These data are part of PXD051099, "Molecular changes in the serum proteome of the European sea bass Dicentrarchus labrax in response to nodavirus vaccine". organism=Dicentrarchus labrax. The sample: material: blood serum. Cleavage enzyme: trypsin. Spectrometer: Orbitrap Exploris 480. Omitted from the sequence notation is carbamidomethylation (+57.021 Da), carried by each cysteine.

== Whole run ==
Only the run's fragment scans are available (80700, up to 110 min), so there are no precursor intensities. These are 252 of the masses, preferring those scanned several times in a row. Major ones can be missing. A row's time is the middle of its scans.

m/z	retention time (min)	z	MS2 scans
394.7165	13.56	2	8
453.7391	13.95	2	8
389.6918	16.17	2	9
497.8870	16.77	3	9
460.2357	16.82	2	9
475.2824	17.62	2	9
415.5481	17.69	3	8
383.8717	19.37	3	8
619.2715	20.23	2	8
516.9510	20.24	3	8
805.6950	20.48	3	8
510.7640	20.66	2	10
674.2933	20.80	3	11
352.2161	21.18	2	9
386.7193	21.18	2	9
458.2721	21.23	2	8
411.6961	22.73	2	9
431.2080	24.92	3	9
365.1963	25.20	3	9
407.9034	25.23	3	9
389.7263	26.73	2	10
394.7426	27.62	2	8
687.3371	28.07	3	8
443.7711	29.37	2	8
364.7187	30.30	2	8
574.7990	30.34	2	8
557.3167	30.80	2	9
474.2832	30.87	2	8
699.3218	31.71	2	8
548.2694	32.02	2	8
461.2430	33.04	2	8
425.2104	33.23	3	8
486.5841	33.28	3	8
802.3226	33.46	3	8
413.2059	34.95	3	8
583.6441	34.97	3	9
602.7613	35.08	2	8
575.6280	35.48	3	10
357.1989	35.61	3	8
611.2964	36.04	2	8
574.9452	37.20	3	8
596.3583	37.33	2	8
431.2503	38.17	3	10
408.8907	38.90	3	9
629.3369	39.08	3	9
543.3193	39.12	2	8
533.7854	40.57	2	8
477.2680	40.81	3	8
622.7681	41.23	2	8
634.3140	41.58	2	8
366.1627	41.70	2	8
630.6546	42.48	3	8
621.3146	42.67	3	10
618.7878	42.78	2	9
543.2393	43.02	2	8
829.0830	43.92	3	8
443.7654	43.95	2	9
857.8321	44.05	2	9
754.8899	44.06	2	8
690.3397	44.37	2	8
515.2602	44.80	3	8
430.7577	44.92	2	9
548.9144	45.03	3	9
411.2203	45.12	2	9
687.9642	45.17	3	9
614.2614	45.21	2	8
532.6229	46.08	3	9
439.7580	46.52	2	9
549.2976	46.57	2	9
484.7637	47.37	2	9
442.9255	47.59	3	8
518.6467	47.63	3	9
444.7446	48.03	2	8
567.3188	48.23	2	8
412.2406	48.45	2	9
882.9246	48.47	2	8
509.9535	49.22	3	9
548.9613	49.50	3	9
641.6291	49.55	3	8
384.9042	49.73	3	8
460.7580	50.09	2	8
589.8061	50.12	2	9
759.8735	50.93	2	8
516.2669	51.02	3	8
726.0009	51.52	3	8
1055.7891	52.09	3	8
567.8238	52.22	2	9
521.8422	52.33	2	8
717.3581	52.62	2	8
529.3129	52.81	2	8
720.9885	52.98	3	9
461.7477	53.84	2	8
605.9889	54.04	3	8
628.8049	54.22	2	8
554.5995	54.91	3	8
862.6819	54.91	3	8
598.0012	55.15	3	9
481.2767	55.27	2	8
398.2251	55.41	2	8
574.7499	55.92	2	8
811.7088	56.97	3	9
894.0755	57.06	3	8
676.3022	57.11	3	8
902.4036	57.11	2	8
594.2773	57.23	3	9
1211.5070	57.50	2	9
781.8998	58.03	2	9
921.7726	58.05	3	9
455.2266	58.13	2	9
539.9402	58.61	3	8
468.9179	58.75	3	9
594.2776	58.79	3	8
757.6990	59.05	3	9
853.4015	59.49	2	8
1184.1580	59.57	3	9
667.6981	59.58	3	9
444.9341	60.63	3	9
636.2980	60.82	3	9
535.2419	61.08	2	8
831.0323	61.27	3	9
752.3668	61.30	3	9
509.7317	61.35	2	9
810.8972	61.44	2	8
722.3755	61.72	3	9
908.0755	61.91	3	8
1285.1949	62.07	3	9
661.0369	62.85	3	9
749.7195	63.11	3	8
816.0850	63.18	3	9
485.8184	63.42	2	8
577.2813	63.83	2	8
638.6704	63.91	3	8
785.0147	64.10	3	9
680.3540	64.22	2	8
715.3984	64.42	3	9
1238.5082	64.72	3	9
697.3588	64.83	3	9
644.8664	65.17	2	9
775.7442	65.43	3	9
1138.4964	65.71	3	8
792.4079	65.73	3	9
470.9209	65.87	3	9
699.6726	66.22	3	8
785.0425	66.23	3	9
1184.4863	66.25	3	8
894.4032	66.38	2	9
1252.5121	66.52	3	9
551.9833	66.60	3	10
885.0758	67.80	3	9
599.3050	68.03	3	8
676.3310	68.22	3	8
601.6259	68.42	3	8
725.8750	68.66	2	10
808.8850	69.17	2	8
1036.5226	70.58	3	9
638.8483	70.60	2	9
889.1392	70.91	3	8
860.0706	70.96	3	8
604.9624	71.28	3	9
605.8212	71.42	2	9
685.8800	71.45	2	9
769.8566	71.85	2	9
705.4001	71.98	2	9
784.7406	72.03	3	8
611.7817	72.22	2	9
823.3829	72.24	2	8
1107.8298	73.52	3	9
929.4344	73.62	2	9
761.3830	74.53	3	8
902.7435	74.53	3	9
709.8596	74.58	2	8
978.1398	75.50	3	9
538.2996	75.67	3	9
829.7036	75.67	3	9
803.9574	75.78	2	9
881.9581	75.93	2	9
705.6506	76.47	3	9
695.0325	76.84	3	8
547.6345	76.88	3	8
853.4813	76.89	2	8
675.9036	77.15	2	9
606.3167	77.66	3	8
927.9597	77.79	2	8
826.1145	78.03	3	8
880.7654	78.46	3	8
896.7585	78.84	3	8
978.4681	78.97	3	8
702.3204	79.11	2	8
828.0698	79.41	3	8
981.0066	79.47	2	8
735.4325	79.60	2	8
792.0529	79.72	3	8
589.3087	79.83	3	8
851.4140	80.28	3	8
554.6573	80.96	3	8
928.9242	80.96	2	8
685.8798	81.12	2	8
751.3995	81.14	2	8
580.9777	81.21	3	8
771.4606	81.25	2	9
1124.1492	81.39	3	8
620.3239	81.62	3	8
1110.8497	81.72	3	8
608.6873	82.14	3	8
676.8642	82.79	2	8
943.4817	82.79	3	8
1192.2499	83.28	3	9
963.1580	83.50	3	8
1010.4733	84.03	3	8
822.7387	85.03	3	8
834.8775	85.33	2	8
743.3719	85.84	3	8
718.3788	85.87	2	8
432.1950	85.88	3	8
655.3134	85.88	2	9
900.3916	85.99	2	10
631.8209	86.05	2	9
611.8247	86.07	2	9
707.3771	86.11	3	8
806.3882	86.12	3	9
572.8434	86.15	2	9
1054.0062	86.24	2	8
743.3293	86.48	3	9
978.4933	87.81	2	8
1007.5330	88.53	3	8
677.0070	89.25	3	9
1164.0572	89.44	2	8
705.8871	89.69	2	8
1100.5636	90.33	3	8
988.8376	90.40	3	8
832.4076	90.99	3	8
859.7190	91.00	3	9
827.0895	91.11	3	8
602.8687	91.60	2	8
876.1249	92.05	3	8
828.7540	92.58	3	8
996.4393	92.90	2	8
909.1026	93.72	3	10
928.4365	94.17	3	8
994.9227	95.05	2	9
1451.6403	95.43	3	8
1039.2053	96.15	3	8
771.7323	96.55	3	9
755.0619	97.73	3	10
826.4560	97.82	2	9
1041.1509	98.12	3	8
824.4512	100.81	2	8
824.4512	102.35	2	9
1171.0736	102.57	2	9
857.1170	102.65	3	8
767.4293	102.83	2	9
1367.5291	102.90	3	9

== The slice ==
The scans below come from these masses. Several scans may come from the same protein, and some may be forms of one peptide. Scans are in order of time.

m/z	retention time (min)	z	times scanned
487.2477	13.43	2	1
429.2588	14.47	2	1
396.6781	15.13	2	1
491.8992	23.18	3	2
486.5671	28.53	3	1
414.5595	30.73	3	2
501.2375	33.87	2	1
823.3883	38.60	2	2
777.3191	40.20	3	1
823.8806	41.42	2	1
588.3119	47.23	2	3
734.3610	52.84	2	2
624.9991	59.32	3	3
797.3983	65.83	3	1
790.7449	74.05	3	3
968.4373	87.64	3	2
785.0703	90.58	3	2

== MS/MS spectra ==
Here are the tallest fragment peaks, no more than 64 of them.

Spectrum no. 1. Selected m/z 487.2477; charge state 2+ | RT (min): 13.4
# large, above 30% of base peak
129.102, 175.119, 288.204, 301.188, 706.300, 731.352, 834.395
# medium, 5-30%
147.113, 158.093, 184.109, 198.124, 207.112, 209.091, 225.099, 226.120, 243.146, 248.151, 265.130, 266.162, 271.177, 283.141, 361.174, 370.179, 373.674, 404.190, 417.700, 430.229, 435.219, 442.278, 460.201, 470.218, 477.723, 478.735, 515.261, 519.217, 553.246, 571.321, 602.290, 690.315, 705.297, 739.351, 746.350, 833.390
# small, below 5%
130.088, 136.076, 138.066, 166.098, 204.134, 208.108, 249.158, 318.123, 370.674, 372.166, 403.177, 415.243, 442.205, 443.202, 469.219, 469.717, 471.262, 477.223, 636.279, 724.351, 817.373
Best hit: NKCEPAVR
Est. probability: 99%
Next best: none close
From: Protein Z, vitamin K-dependent plasma glycoprotein a (proza, A0A8C4GXA1)
Fragment annotation: {"158.09": "y1-NH3+", "175.12": "y1+", "226.12": "b2-NH3+", "243.15": "b2+", "403.18": "b3+", "430.23": "y7++", "442.28": "y4+", "478.74": "precursor-NH3++", "571.32": "y5+", "731.35": "y6+"}
Probably mixed in: HKWDNDR, 2+, precursor 485.73. Ions: b2+ 266.16, y3+ 404.19, y4+ 519.22, y5+ 705.30, y6+ 833.39

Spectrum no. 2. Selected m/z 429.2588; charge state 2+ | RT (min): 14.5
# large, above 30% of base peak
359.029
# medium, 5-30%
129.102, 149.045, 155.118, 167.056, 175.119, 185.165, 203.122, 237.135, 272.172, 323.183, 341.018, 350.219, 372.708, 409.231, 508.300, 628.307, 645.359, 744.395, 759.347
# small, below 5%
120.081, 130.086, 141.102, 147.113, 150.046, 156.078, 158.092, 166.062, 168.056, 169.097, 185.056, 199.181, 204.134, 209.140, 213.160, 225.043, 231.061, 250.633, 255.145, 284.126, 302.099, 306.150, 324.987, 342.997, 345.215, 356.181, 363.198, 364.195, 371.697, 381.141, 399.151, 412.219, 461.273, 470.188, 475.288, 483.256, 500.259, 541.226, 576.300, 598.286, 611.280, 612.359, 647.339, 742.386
Best hit: IVHVHPR
Est. probability: 99%
Next best: none close
From: Protein Z, vitamin K-dependent plasma glycoprotein a (proza, A0A8C4GXA1)
Fragment annotation: {"158.09": "y1-NH3+", "175.12": "y1+", "185.17": "a2+", "213.16": "b2+", "255.15": "y2-NH3+", "272.17": "y2+", "323.18": "y5++", "350.22": "b3+", "409.23": "y3+", "508.30": "y4+", "645.36": "y5+"}

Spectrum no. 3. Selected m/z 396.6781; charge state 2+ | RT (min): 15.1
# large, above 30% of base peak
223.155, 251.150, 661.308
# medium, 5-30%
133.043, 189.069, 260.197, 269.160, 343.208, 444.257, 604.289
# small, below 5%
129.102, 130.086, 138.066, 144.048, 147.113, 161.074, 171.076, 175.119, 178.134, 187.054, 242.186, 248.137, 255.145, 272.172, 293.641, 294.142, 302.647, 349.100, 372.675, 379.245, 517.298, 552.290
Best hit: MGCTAPR
Est. probability: 99%
Next best: none close
From: Protein Z, vitamin K-dependent plasma glycoprotein a (proza, A0A8C4GXA1)
Fragment annotation: {"133.04": "imm C(cam)", "161.07": "a2+", "175.12": "y1+", "189.07": "b2+", "255.15": "y2-NH3+", "272.17": "y2+", "293.64": "y5-H2O++", "302.65": "y5++", "343.21": "y3+", "349.10": "b3+", "444.26": "y4+", "604.29": "y5+", "661.31": "y6+"}

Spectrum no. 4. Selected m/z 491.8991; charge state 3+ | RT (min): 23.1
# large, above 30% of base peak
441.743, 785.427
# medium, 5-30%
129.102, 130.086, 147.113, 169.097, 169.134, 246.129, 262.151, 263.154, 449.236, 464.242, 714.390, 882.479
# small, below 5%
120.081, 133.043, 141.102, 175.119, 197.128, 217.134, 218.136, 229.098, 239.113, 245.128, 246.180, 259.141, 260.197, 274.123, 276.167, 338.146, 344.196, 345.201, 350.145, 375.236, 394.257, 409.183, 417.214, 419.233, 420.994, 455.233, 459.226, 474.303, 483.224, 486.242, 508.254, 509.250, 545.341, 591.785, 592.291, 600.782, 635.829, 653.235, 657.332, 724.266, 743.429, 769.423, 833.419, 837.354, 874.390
Best hit: CLETHPNLM[Oxidation]TNK
Est. probability: 90%
Next best: none close
From: Protein Z, vitamin K-dependent plasma glycoprotein a (proza, A0A8C4GXA1)
Fragment annotation: {"129.10": "y1-H2O+", "130.09": "y1-NH3+", "133.04": "a1+", "147.11": "y1+", "246.13": "a2+", "274.12": "b2+", "344.20": "y3-H2O+", "417.21": "y7++", "483.22": "b8++", "591.79": "y10-H2O++", "600.78": "y10++", "657.33": "y11++", "769.42": "y7-CH4SO+", "833.42": "y7+"}

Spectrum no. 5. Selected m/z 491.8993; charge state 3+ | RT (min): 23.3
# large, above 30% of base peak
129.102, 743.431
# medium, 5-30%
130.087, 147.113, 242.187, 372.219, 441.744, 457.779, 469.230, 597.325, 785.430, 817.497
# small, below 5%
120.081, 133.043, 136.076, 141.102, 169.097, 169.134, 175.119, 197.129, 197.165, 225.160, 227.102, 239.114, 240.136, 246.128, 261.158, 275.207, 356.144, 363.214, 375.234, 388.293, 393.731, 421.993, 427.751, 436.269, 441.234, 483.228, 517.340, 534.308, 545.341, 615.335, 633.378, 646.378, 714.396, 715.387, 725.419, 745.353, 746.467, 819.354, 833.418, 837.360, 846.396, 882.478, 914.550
Same precursor as scan 4 and at about the same time. Recurring here: that scan's b8++, y1+ and y7+.
Best hit: CLETHPNLM[Oxidation]TNK
Est. probability: 90%
Next best: none close
From: Protein Z, vitamin K-dependent plasma glycoprotein a (proza, A0A8C4GXA1)
Fragment annotation: {"129.10": "y1-H2O+", "130.09": "y1-NH3+", "133.04": "a1+", "147.11": "y1+", "246.13": "a2+", "261.16": "y2+", "483.23": "b8++", "833.42": "y7+"}

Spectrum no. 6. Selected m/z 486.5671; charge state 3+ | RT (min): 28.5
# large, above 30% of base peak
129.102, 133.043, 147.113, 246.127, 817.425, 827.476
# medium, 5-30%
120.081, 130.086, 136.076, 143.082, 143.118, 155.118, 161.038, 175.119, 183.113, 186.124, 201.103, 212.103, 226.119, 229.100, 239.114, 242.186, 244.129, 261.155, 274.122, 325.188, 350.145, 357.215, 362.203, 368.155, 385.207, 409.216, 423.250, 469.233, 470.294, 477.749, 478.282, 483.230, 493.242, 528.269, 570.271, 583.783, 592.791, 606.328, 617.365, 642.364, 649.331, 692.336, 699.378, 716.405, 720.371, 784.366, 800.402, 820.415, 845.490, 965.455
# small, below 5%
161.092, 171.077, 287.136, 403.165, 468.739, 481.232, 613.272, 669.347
Relative to scan 4, the neutral mass is about 16.00 Da lighter. Shared peaks include that scan's b2+, b8++ and y1+. Shifted by that mass, divided by the ion's charge: scan 4's y7+ to 817.43, y7++ to 409.22, y10++ to 592.79, y11++ to 649.33.
Best hit: CLETHPNLMTNK
Est. probability: 99%
Next best: none close
From: Protein Z, vitamin K-dependent plasma glycoprotein a (proza, A0A8C4GXA1)
Fragment annotation: {"129.10": "y1-H2O+", "130.09": "y1-NH3+", "133.04": "a1+", "147.11": "y1+", "212.10": "internal PN", "239.11": "internal TH", "244.13": "y2-NH3+", "246.13": "a2+", "261.16": "y2+", "274.12": "b2+", "325.19": "internal PNL", "350.15": "internal ETH-H2O", "362.20": "y3+", "368.16": "internal ETH", "403.17": "b3+", "409.22": "y7++", "468.74": "y8-H2O++", "469.23": "y8-NH3++", "477.75": "y8++", "483.23": "b8++", "493.24": "y4+", "528.27": "y9++", "583.78": "y10-H2O++", "592.79": "y10++", "606.33": "y5+", "649.33": "y11++", "720.37": "y6+", "800.40": "y7-NH3+", "817.43": "y7+", "965.46": "b8+"}

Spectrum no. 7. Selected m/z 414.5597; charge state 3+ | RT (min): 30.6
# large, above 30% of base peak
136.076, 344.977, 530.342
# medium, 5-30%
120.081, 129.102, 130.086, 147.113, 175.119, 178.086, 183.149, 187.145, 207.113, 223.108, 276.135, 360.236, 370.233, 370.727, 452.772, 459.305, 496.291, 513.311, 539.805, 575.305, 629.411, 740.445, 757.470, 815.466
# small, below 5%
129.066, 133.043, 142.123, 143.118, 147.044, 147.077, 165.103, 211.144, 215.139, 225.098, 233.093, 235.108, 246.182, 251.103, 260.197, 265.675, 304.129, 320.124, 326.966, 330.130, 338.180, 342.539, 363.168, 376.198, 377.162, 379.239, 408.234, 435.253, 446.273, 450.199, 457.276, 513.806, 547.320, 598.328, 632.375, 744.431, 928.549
Best hit: YSSFQVAVGKR
Est. probability: 99%
Next best: none close
From: Protein Z, vitamin K-dependent plasma glycoprotein a (proza, A0A8C4GXA1)
Fragment annotation: {"120.08": "imm F", "136.08": "imm Y", "175.12": "y1+", "207.11": "internal SF-CO", "223.11": "a2+", "233.09": "b2-H2O+", "235.11": "internal SF", "251.10": "b2+", "265.68": "y5++", "276.14": "internal FQ", "320.12": "b3-H2O+", "360.24": "y3+", "363.17": "internal SFQ", "370.73": "y7-NH3++", "379.24": "y7++", "450.20": "internal SSFQ", "452.77": "y8++", "459.31": "y4+", "496.29": "y9++", "513.31": "y5-NH3+", "530.34": "y5+", "539.81": "y10++", "629.41": "y6+", "740.45": "y7-NH3+", "757.47": "y7+"}

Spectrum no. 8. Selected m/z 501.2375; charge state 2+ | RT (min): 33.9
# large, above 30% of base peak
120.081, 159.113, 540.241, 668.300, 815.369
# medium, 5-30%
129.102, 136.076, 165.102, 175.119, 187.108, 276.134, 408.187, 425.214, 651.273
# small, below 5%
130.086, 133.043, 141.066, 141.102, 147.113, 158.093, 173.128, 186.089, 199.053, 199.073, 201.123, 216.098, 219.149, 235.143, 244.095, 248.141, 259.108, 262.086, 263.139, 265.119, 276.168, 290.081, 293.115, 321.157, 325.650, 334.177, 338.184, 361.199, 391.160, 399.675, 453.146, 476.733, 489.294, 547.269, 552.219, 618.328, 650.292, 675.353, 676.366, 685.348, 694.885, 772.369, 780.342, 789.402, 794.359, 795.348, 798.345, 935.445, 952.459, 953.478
Best hit: SVFQDSYR
Est. probability: 99%
Next best: none close
From: Protein Z, vitamin K-dependent plasma glycoprotein a (proza, A0A8C4GXA1)
Fragment annotation: {"120.08": "imm F", "136.08": "imm Y", "158.09": "y1-NH3+", "159.11": "a2+", "175.12": "y1+", "187.11": "b2+", "216.10": "internal QD-CO", "244.10": "internal QD", "248.14": "internal FQ-CO", "276.13": "internal FQ", "321.16": "y2-NH3+", "325.65": "y5-H2O++", "334.18": "b3+", "338.18": "y2+", "391.16": "internal FQD", "399.68": "y6-NH3++", "408.19": "y6++", "425.21": "y3+", "540.24": "y4+", "650.29": "y5-H2O+", "651.27": "y5-NH3+", "668.30": "y5+", "798.35": "y6-NH3+", "815.37": "y6+"}
Probably mixed in: CEYVYNGEWRK, 3+, precursor 501.89. Ions: y1+ 147.11, b2+ 290.08, b3+ 453.15, y3+ 489.29, y5+ 675.35, y6+ 789.40, y7+ 952.46

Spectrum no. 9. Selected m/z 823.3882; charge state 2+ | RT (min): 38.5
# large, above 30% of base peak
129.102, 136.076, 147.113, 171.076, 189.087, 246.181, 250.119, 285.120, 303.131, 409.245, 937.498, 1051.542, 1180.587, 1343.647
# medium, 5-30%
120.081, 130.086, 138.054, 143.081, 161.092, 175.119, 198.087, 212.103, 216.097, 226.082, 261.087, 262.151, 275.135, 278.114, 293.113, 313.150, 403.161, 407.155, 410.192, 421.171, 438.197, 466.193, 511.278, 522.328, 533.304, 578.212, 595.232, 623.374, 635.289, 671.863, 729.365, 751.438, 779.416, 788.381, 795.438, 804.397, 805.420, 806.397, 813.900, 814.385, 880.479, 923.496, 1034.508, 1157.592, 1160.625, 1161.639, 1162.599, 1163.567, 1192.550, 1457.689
Best hit: STNYENGEQTLYVK
Est. probability: 99%
Next best: none close
From: Protein Z, vitamin K-dependent plasma glycoprotein a (proza, A0A8C4GXA1)
Fragment annotation: {"129.10": "y1-H2O+", "130.09": "y1-NH3+", "136.08": "imm Y", "147.11": "y1+", "161.09": "a2+", "171.08": "b2-H2O+", "189.09": "b2+", "198.09": "internal TN-H2O", "216.10": "internal TN", "246.18": "y2+", "250.12": "internal NY-CO", "275.14": "a3+", "278.11": "internal NY", "285.12": "b3-H2O+", "293.11": "internal YE", "303.13": "b3+", "407.16": "internal NYE", "409.25": "y3+", "438.20": "a4+", "466.19": "b4+", "522.33": "y4+", "578.21": "b5-NH3+", "595.23": "b5+", "623.37": "y5+", "751.44": "y6+", "814.39": "precursor-H2O++", "880.48": "y7+", "937.50": "y8+", "1034.51": "y9-NH3+", "1051.54": "y9+", "1163.57": "y10-NH3+", "1180.59": "y10+", "1343.65": "y11+", "1457.69": "y12+"}

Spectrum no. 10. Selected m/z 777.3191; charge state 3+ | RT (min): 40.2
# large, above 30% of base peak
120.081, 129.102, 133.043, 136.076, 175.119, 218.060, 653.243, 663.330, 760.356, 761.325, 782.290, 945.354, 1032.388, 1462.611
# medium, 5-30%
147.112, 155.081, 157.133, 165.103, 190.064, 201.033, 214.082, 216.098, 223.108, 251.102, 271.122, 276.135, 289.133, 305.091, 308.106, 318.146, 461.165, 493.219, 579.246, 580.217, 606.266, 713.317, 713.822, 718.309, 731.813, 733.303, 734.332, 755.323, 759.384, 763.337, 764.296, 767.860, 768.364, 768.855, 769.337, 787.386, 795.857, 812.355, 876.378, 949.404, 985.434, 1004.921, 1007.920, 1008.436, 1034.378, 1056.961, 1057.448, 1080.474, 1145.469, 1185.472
Best hit: GCSQFCKPGYISYECSCAR
Est. probability: 99%
Next best: none close
From: Protein Z, vitamin K-dependent plasma glycoprotein a (proza, A0A8C4GXA1)
Fragment annotation: {"120.08": "imm F", "133.04": "imm C(cam)", "136.08": "imm Y", "155.08": "internal PG", "175.12": "y1+", "190.06": "a2+", "216.10": "internal SQ", "218.06": "b2+", "223.11": "internal SY-CO", "251.10": "internal SY", "276.14": "internal QF", "289.13": "internal CK", "305.09": "b3+", "308.11": "internal FC", "318.15": "internal PGY", "493.22": "y4+", "580.22": "b5+", "653.24": "y5+", "731.81": "y12++", "782.29": "y6+", "795.86": "y13++", "945.35": "y7+", "949.40": "y15++", "1004.92": "y16-NH3++", "1032.39": "y8+", "1034.38": "b17-NH3++", "1056.96": "y17++", "1145.47": "y9+", "1185.47": "b10+", "1462.61": "y12+"}

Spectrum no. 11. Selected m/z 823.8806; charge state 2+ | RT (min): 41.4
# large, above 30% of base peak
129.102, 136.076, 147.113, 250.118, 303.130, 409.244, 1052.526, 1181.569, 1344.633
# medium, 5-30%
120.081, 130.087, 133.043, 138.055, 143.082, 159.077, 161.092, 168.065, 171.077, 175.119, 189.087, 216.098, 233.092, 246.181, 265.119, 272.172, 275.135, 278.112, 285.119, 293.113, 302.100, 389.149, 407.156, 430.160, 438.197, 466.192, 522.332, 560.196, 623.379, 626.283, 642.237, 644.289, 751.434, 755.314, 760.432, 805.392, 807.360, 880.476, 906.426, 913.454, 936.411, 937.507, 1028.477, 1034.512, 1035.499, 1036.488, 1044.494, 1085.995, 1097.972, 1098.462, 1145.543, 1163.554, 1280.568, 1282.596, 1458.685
Against scan 9, the neutral mass is about 0.98 Da heavier. The peaks in common include that scan's y1+, y2+, y3+, y4+, y5+, y6+, y7+ and y8+. Moved by the same mass: that scan's y9+ to 1052.53, y10+ to 1181.57, y11+ to 1344.63, y12+ to 1458.69.
Best hit: STNYEN[Deamidated]GEQTLYVK
Est. probability: 99%
Next best: none close
From: Protein Z, vitamin K-dependent plasma glycoprotein a (proza, A0A8C4GXA1)
Fragment annotation: {"129.10": "y1-H2O+", "130.09": "y1-NH3+", "136.08": "imm Y", "147.11": "y1+", "161.09": "a2+", "171.08": "b2-H2O+", "189.09": "b2+", "216.10": "internal TN", "246.18": "y2+", "250.12": "internal NY-CO", "265.12": "internal YE-CO", "275.14": "a3+", "278.11": "internal NY", "285.12": "b3-H2O+", "293.11": "internal YE", "302.10": "internal EN[Deamidated]G", "303.13": "b3+", "389.15": "internal NYE-H2O", "407.16": "internal NYE", "409.24": "y3+", "430.16": "internal N[Deamidated]GEQ", "438.20": "a4+", "466.19": "b4+", "522.33": "y4+", "623.38": "y5+", "751.43": "y6+", "880.48": "y7+", "937.51": "y8+", "1034.51": "y9-H2O+", "1035.50": "y9-NH3+", "1052.53": "y9+", "1163.55": "y10-H2O+", "1181.57": "y10+", "1344.63": "y11+", "1458.69": "y12+"}

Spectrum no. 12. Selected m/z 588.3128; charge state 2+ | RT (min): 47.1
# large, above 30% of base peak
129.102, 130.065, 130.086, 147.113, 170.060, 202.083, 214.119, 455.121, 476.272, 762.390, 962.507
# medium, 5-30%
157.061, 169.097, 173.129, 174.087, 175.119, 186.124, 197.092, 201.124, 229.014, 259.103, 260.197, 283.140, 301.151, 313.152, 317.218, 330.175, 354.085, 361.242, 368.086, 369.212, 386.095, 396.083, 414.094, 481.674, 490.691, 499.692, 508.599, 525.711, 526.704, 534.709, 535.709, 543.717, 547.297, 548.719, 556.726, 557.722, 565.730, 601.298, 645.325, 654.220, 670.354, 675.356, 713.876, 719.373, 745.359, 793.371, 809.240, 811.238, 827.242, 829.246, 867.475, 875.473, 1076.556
Best hit: VNSLSQWSVR
Est. probability: 99%
Next best: none close
From: Protein Z, vitamin K-dependent plasma glycoprotein a (proza, A0A8C4GXA1)
Fragment annotation: {"175.12": "y1+", "186.12": "a2+", "197.09": "b2-NH3+", "214.12": "b2+", "283.14": "b3-H2O+", "301.15": "b3+", "547.30": "y4+", "675.36": "y5+", "745.36": "y6-NH3+", "762.39": "y6+", "875.47": "y7+", "962.51": "y8+", "1076.56": "y9+"}

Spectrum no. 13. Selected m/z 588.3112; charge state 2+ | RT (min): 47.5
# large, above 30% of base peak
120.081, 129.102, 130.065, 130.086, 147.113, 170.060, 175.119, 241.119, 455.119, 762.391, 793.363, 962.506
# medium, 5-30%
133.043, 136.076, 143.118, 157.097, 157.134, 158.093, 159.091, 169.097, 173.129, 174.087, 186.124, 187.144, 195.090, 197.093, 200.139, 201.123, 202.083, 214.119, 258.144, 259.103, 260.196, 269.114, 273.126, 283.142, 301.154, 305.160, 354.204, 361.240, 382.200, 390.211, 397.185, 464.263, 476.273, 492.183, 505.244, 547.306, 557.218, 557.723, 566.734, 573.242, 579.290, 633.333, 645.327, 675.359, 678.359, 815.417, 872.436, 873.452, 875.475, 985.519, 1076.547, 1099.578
The same precursor as scan 12 and at about the same time. Shared peaks include scan 12's b2+, b3+, y1+, y5+, y6+, y7+, y8+ and y9+.
Best hit: VNSLSQWSVR
Est. probability: 99%
Next best: none close
From: Protein Z, vitamin K-dependent plasma glycoprotein a (proza, A0A8C4GXA1)
Fragment annotation: {"158.09": "y1-NH3+", "159.09": "imm W", "175.12": "y1+", "186.12": "a2+", "197.09": "b2-NH3+", "214.12": "b2+", "283.14": "b3-H2O+", "301.15": "b3+", "675.36": "y5+", "762.39": "y6+", "875.48": "y7+", "962.51": "y8+", "1076.55": "y9+"}

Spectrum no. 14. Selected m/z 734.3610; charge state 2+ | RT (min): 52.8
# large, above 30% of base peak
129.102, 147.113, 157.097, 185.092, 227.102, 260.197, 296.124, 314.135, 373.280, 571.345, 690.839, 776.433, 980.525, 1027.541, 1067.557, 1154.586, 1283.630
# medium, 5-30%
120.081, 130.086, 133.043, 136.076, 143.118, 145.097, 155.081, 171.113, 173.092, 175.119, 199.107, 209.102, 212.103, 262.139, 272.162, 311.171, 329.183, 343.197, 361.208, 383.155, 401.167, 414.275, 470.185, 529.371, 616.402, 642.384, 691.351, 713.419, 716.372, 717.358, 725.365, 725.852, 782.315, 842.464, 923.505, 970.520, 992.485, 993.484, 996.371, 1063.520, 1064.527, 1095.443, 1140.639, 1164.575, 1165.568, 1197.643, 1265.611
Best hit: SPESSGFCSGVILK
Est. probability: 99%
Next best: none close
From: Protein Z, vitamin K-dependent plasma glycoprotein a (proza, A0A8C4GXA1)
Fragment annotation: {"120.08": "imm F", "129.10": "y1-H2O+", "130.09": "y1-NH3+", "133.04": "imm C(cam)", "147.11": "y1+", "157.10": "a2+", "185.09": "b2+", "199.11": "internal PE-CO", "227.10": "internal PE", "260.20": "y2+", "296.12": "b3-H2O+", "314.14": "b3+", "373.28": "y3+", "383.16": "b4-H2O+", "401.17": "b4+", "470.19": "b5-H2O+", "529.37": "y5+", "616.40": "y6+", "690.84": "y13++", "725.85": "precursor-NH3++", "776.43": "y7+", "923.51": "y8+", "980.53": "y9+", "996.37": "b10+", "1067.56": "y10+", "1095.44": "b11+", "1154.59": "y11+", "1265.61": "y12-H2O+", "1283.63": "y12+"}
Probably mixed in: VATGLGQEAAPLVDK, 2+, precursor 734.90. Ions: b2+ 171.11, y2+ 262.14, b3+ 272.16, b4+ 329.18, y3+ 361.21, y5+ 571.35, y6+ 642.38, y7+ 713.42, y8+ 842.46, y9+ 970.52, y10+ 1027.54, y12+ 1197.64

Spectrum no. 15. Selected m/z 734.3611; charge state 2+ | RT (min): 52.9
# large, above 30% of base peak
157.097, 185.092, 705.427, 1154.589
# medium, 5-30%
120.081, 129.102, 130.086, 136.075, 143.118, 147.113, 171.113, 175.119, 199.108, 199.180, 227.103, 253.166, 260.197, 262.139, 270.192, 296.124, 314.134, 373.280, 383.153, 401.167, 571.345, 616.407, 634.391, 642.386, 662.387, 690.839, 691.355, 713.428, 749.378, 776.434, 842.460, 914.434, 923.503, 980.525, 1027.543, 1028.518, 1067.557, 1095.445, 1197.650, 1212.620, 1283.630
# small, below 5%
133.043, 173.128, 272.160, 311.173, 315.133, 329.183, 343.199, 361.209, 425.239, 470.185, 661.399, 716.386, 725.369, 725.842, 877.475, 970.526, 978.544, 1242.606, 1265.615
Same precursor as scan 14 and at about the same time. Recurring here: scan 14's y6+, y7+, y8+, y9+, y10+, y11+, y12+ and y13++.
Best hit: SPESSGFCSGVILK
Est. probability: 99%
Next best: none close
From: Protein Z, vitamin K-dependent plasma glycoprotein a (proza, A0A8C4GXA1)
Fragment annotation: {"120.08": "imm F", "129.10": "y1-H2O+", "130.09": "y1-NH3+", "133.04": "imm C(cam)", "147.11": "y1+", "157.10": "a2+", "185.09": "b2+", "199.11": "internal PE-CO", "227.10": "internal PE", "260.20": "y2+", "296.12": "b3-H2O+", "314.13": "b3+", "373.28": "y3+", "383.15": "b4-H2O+", "401.17": "b4+", "470.19": "b5-H2O+", "616.41": "y6+", "690.84": "y13++", "725.84": "precursor-NH3++", "776.43": "y7+", "923.50": "y8+", "980.53": "y9+", "1067.56": "y10+", "1095.45": "b11+", "1154.59": "y11+", "1265.62": "y12-H2O+", "1283.63": "y12+"}
Probably mixed in: VATGLGQEAAPLVDK, 2+, precursor 734.90. Ions: b2+ 171.11, y2+ 262.14, b3+ 272.16, b4+ 329.18, y3+ 361.21, y5+ 571.35, y6+ 642.39, y8+ 842.46, y9+ 970.53, y10+ 1027.54, y12+ 1197.65

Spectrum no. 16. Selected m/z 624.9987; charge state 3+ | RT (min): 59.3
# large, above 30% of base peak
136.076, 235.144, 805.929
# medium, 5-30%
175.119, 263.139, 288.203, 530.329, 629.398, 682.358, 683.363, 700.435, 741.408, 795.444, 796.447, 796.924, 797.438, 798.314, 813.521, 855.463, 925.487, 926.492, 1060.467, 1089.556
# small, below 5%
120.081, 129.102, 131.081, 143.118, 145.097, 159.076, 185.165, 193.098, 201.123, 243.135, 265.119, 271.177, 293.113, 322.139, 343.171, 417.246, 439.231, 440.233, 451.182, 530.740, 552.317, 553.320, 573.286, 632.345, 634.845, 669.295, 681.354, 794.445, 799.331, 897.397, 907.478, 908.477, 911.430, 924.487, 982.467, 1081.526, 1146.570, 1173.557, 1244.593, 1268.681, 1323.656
Best hit: YVEGRPENDLAVIELR
Est. probability: 99%
Next best: none close
From: Protein Z, vitamin K-dependent plasma glycoprotein a (proza, A0A8C4GXA1)
Fragment annotation: {"136.08": "imm Y", "175.12": "y1+", "235.14": "a2+", "243.14": "internal IE", "263.14": "b2+", "271.18": "y2-NH3+", "288.20": "y2+", "343.17": "b6-NH3++", "417.25": "y3+", "530.33": "y4+", "530.74": "b9++", "629.40": "y5+", "634.85": "y11++", "700.44": "y6+", "741.41": "y13++", "796.92": "y14-H2O++", "805.93": "y14++", "813.52": "y7+", "855.46": "y15++", "1060.47": "b9+", "1173.56": "b10+", "1244.59": "b11+", "1268.68": "y11+"}

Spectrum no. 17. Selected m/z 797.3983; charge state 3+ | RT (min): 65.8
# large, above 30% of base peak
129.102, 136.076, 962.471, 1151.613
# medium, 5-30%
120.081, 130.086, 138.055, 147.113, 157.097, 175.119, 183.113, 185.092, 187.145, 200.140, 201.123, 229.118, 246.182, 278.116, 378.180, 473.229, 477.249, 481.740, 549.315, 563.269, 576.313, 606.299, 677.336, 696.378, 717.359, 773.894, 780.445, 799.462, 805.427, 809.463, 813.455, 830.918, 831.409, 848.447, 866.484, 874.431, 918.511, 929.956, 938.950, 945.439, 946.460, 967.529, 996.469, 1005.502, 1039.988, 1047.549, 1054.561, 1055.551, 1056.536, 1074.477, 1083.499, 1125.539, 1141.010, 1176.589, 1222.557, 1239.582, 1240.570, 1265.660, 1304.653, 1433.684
Best hit: no reliable match

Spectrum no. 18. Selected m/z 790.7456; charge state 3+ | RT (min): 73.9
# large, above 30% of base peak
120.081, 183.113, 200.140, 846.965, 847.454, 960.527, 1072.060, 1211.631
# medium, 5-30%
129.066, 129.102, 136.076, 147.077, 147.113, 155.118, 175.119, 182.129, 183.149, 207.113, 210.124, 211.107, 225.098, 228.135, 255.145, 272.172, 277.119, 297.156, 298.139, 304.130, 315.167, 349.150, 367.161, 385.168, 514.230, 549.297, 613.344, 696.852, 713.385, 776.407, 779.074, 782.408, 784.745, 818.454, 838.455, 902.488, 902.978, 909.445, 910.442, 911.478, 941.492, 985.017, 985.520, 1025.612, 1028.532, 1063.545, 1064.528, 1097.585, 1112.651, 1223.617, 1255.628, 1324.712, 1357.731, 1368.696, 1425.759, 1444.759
Best hit: QVSSFEGPLTLNHLAYNNLPR
Est. probability: 99%
Next best: none close
From: Protein Z, vitamin K-dependent plasma glycoprotein a (proza, A0A8C4GXA1)
Fragment annotation: {"120.08": "imm F", "136.08": "imm Y", "175.12": "y1+", "200.14": "a2+", "210.12": "b2-H2O+", "211.11": "b2-NH3+", "228.14": "b2+", "255.15": "y2-NH3+", "272.17": "y2+", "277.12": "internal FE", "297.16": "b3-H2O+", "298.14": "b3-NH3+", "315.17": "b3+", "349.15": "internal AYN", "385.17": "b4-NH3+", "549.30": "y9++", "613.34": "y5+", "696.85": "b13-H2O++", "713.39": "y12++", "776.41": "y6+", "784.75": "precursor-H2O+++", "818.45": "y14++", "838.46": "y15-NH3++", "846.97": "y15++", "902.49": "y16-H2O++", "902.98": "y16-NH3++", "911.48": "y16++", "960.53": "y8+", "985.02": "y17++", "985.52": "y17++ 13C", "1028.53": "y18++", "1063.55": "y19-NH3++", "1072.06": "y19++", "1097.59": "y9+", "1211.63": "y10+", "1255.63": "b12-H2O+", "1324.71": "y11+", "1425.76": "y12+"}

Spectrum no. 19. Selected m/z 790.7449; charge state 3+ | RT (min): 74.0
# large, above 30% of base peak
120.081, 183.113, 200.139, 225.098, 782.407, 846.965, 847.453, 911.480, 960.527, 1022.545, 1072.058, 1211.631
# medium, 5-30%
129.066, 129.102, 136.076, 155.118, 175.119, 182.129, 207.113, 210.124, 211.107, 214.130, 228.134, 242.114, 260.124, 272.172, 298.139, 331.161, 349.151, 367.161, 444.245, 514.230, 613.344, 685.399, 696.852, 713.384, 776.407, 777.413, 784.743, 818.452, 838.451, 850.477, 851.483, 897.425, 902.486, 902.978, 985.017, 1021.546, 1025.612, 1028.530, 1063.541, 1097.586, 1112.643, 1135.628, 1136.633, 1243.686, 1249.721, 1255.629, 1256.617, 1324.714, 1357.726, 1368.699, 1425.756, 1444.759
The same precursor as scan 18 and at about the same time. The peaks in common include scan 18's y12+, y12++, y14++, y15++, y16++, y17++, y18++ and y19++.
Best hit: QVSSFEGPLTLNHLAYNNLPR
Est. probability: 99%
Next best: none close
From: Protein Z, vitamin K-dependent plasma glycoprotein a (proza, A0A8C4GXA1)
Fragment annotation: {"120.08": "imm F", "136.08": "imm Y", "175.12": "y1+", "200.14": "a2+", "210.12": "b2-H2O+", "211.11": "b2-NH3+", "228.13": "b2+", "272.17": "y2+", "298.14": "b3-NH3+", "349.15": "internal AYN", "613.34": "y5+", "696.85": "b13-H2O++", "713.38": "y12++", "776.41": "y6+", "784.74": "precursor-H2O+++", "818.45": "y14++", "838.45": "y15-NH3++", "846.97": "y15++", "902.49": "y16-H2O++", "902.98": "y16-NH3++", "911.48": "y16++", "960.53": "y8+", "985.02": "y17++", "1028.53": "y18++", "1063.54": "y19-NH3++", "1072.06": "y19++", "1097.59": "y9+", "1211.63": "y10+", "1255.63": "b12-H2O+", "1256.62": "b12-NH3+", "1324.71": "y11+", "1425.76": "y12+"}

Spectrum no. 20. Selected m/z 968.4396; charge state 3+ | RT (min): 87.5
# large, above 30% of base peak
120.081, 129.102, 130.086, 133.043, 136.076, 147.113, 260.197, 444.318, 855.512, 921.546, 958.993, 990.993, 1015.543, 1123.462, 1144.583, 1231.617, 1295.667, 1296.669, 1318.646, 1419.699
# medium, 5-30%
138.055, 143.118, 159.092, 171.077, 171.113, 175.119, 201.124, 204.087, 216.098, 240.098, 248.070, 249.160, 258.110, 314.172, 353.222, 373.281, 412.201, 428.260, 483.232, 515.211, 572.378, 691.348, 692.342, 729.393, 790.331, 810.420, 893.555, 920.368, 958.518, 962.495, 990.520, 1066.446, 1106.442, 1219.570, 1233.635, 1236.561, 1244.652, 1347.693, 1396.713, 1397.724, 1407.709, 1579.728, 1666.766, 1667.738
Best hit: QSTNTGSNFEGLSCTSSECPWQALLK picked at isotope +1
Est. probability: 99%
Next best: none close
From: Protein Z, vitamin K-dependent plasma glycoprotein a (proza, A0A8C4GXA1)
Fragment annotation: {"120.08": "imm F", "129.10": "y1-H2O+", "130.09": "y1-NH3+", "133.04": "imm C(cam)", "143.12": "internal GL-CO", "147.11": "y1+", "159.09": "imm W", "171.11": "internal GL", "201.12": "internal LS", "216.10": "b2+", "248.07": "internal SC", "260.20": "y2+", "373.28": "y3+", "412.20": "internal PWQ", "428.26": "y7++", "444.32": "y4+", "483.23": "internal PWQA", "515.21": "b5-NH3+", "572.38": "y5+", "790.33": "b8+", "855.51": "y7+", "920.37": "b9-NH3+", "1015.54": "y8+", "1066.45": "b10+", "1106.44": "b11-NH3+", "1123.46": "b11+", "1144.58": "y9+", "1231.62": "y10+", "1236.56": "b12+", "1318.65": "y11+", "1419.70": "y12+", "1579.73": "y13+", "1666.77": "y14+"}

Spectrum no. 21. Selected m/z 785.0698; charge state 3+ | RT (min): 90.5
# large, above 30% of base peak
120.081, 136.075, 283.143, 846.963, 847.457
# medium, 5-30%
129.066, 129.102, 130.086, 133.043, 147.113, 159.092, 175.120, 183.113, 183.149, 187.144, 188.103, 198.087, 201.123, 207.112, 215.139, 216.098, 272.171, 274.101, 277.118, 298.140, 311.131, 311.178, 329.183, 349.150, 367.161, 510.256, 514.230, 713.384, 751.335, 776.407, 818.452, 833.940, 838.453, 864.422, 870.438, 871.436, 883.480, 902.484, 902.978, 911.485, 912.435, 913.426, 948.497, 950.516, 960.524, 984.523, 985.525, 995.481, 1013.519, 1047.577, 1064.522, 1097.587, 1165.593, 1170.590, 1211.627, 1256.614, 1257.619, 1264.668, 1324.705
Compared with scan 19, the neutral mass is about 17.03 Da lighter. Shared peaks include that scan's y8+, y9+, y10+, y11+, y12++, y14++, y15++ and y16++.
Best hit: [Gln->pyro-Glu]-QVSSFEGPLTLNHLAYNNLPR
Est. probability: 99%
Next best: none close
From: Protein Z, vitamin K-dependent plasma glycoprotein a (proza, A0A8C4GXA1)
Fragment annotation: {"120.08": "imm F", "136.08": "imm Y", "175.12": "y1+", "183.11": "a2+", "187.14": "internal LT-CO", "215.14": "internal LT", "272.17": "y2+", "277.12": "internal FE", "298.14": "b3+", "329.18": "internal TLN", "349.15": "internal AYN", "367.16": "b4-H2O+", "514.23": "b5-H2O+", "713.38": "y12++", "776.41": "y6+", "818.45": "y14++", "838.45": "y15-NH3++", "846.96": "y15++", "847.46": "y15++ 13C", "902.48": "y16-H2O++", "902.98": "y16-NH3++", "911.49": "y16++", "960.52": "y8+", "1097.59": "y9+", "1211.63": "y10+", "1256.61": "b12+", "1324.71": "y11+"}

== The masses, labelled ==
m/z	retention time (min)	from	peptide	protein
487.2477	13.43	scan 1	NKCEPAVR	proza
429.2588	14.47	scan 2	IVHVHPR	proza
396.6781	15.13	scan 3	MGCTAPR	proza
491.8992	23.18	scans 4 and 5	CLETHPNLM[Oxidation]TNK	proza
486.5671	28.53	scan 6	CLETHPNLMTNK	proza
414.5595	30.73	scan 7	YSSFQVAVGKR	proza
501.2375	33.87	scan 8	SVFQDSYR	proza
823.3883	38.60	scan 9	STNYENGEQTLYVK	proza
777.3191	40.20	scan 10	GCSQFCKPGYISYECSCAR	proza
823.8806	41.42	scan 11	STNYEN[Deamidated]GEQTLYVK	proza
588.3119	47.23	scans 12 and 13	VNSLSQWSVR	proza
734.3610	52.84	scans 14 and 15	SPESSGFCSGVILK	proza
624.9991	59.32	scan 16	YVEGRPENDLAVIELR	proza
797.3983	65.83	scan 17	unlabelled	-
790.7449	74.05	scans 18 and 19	QVSSFEGPLTLNHLAYNNLPR	proza
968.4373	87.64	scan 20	QSTNTGSNFEGLSCTSSECPWQALLK picked at isotope +1	proza
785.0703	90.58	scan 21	[Gln->pyro-Glu]-QVSSFEGPLTLNHLAYNNLPR	proza

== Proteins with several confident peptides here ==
- Scans 1, 2, 3, 4, 5, 6, 7, 8, 9, 10, 11, 12, 13, 14, 15, 16, 18, 19, 20 and 21: 13 peptides of Protein Z, vitamin K-dependent plasma glycoprotein a (proza, A0A8C4GXA1). These scans cover residues 69-76, 135-153, 163-170, 176-225, 239-286 and 327-366 of its 424 residues.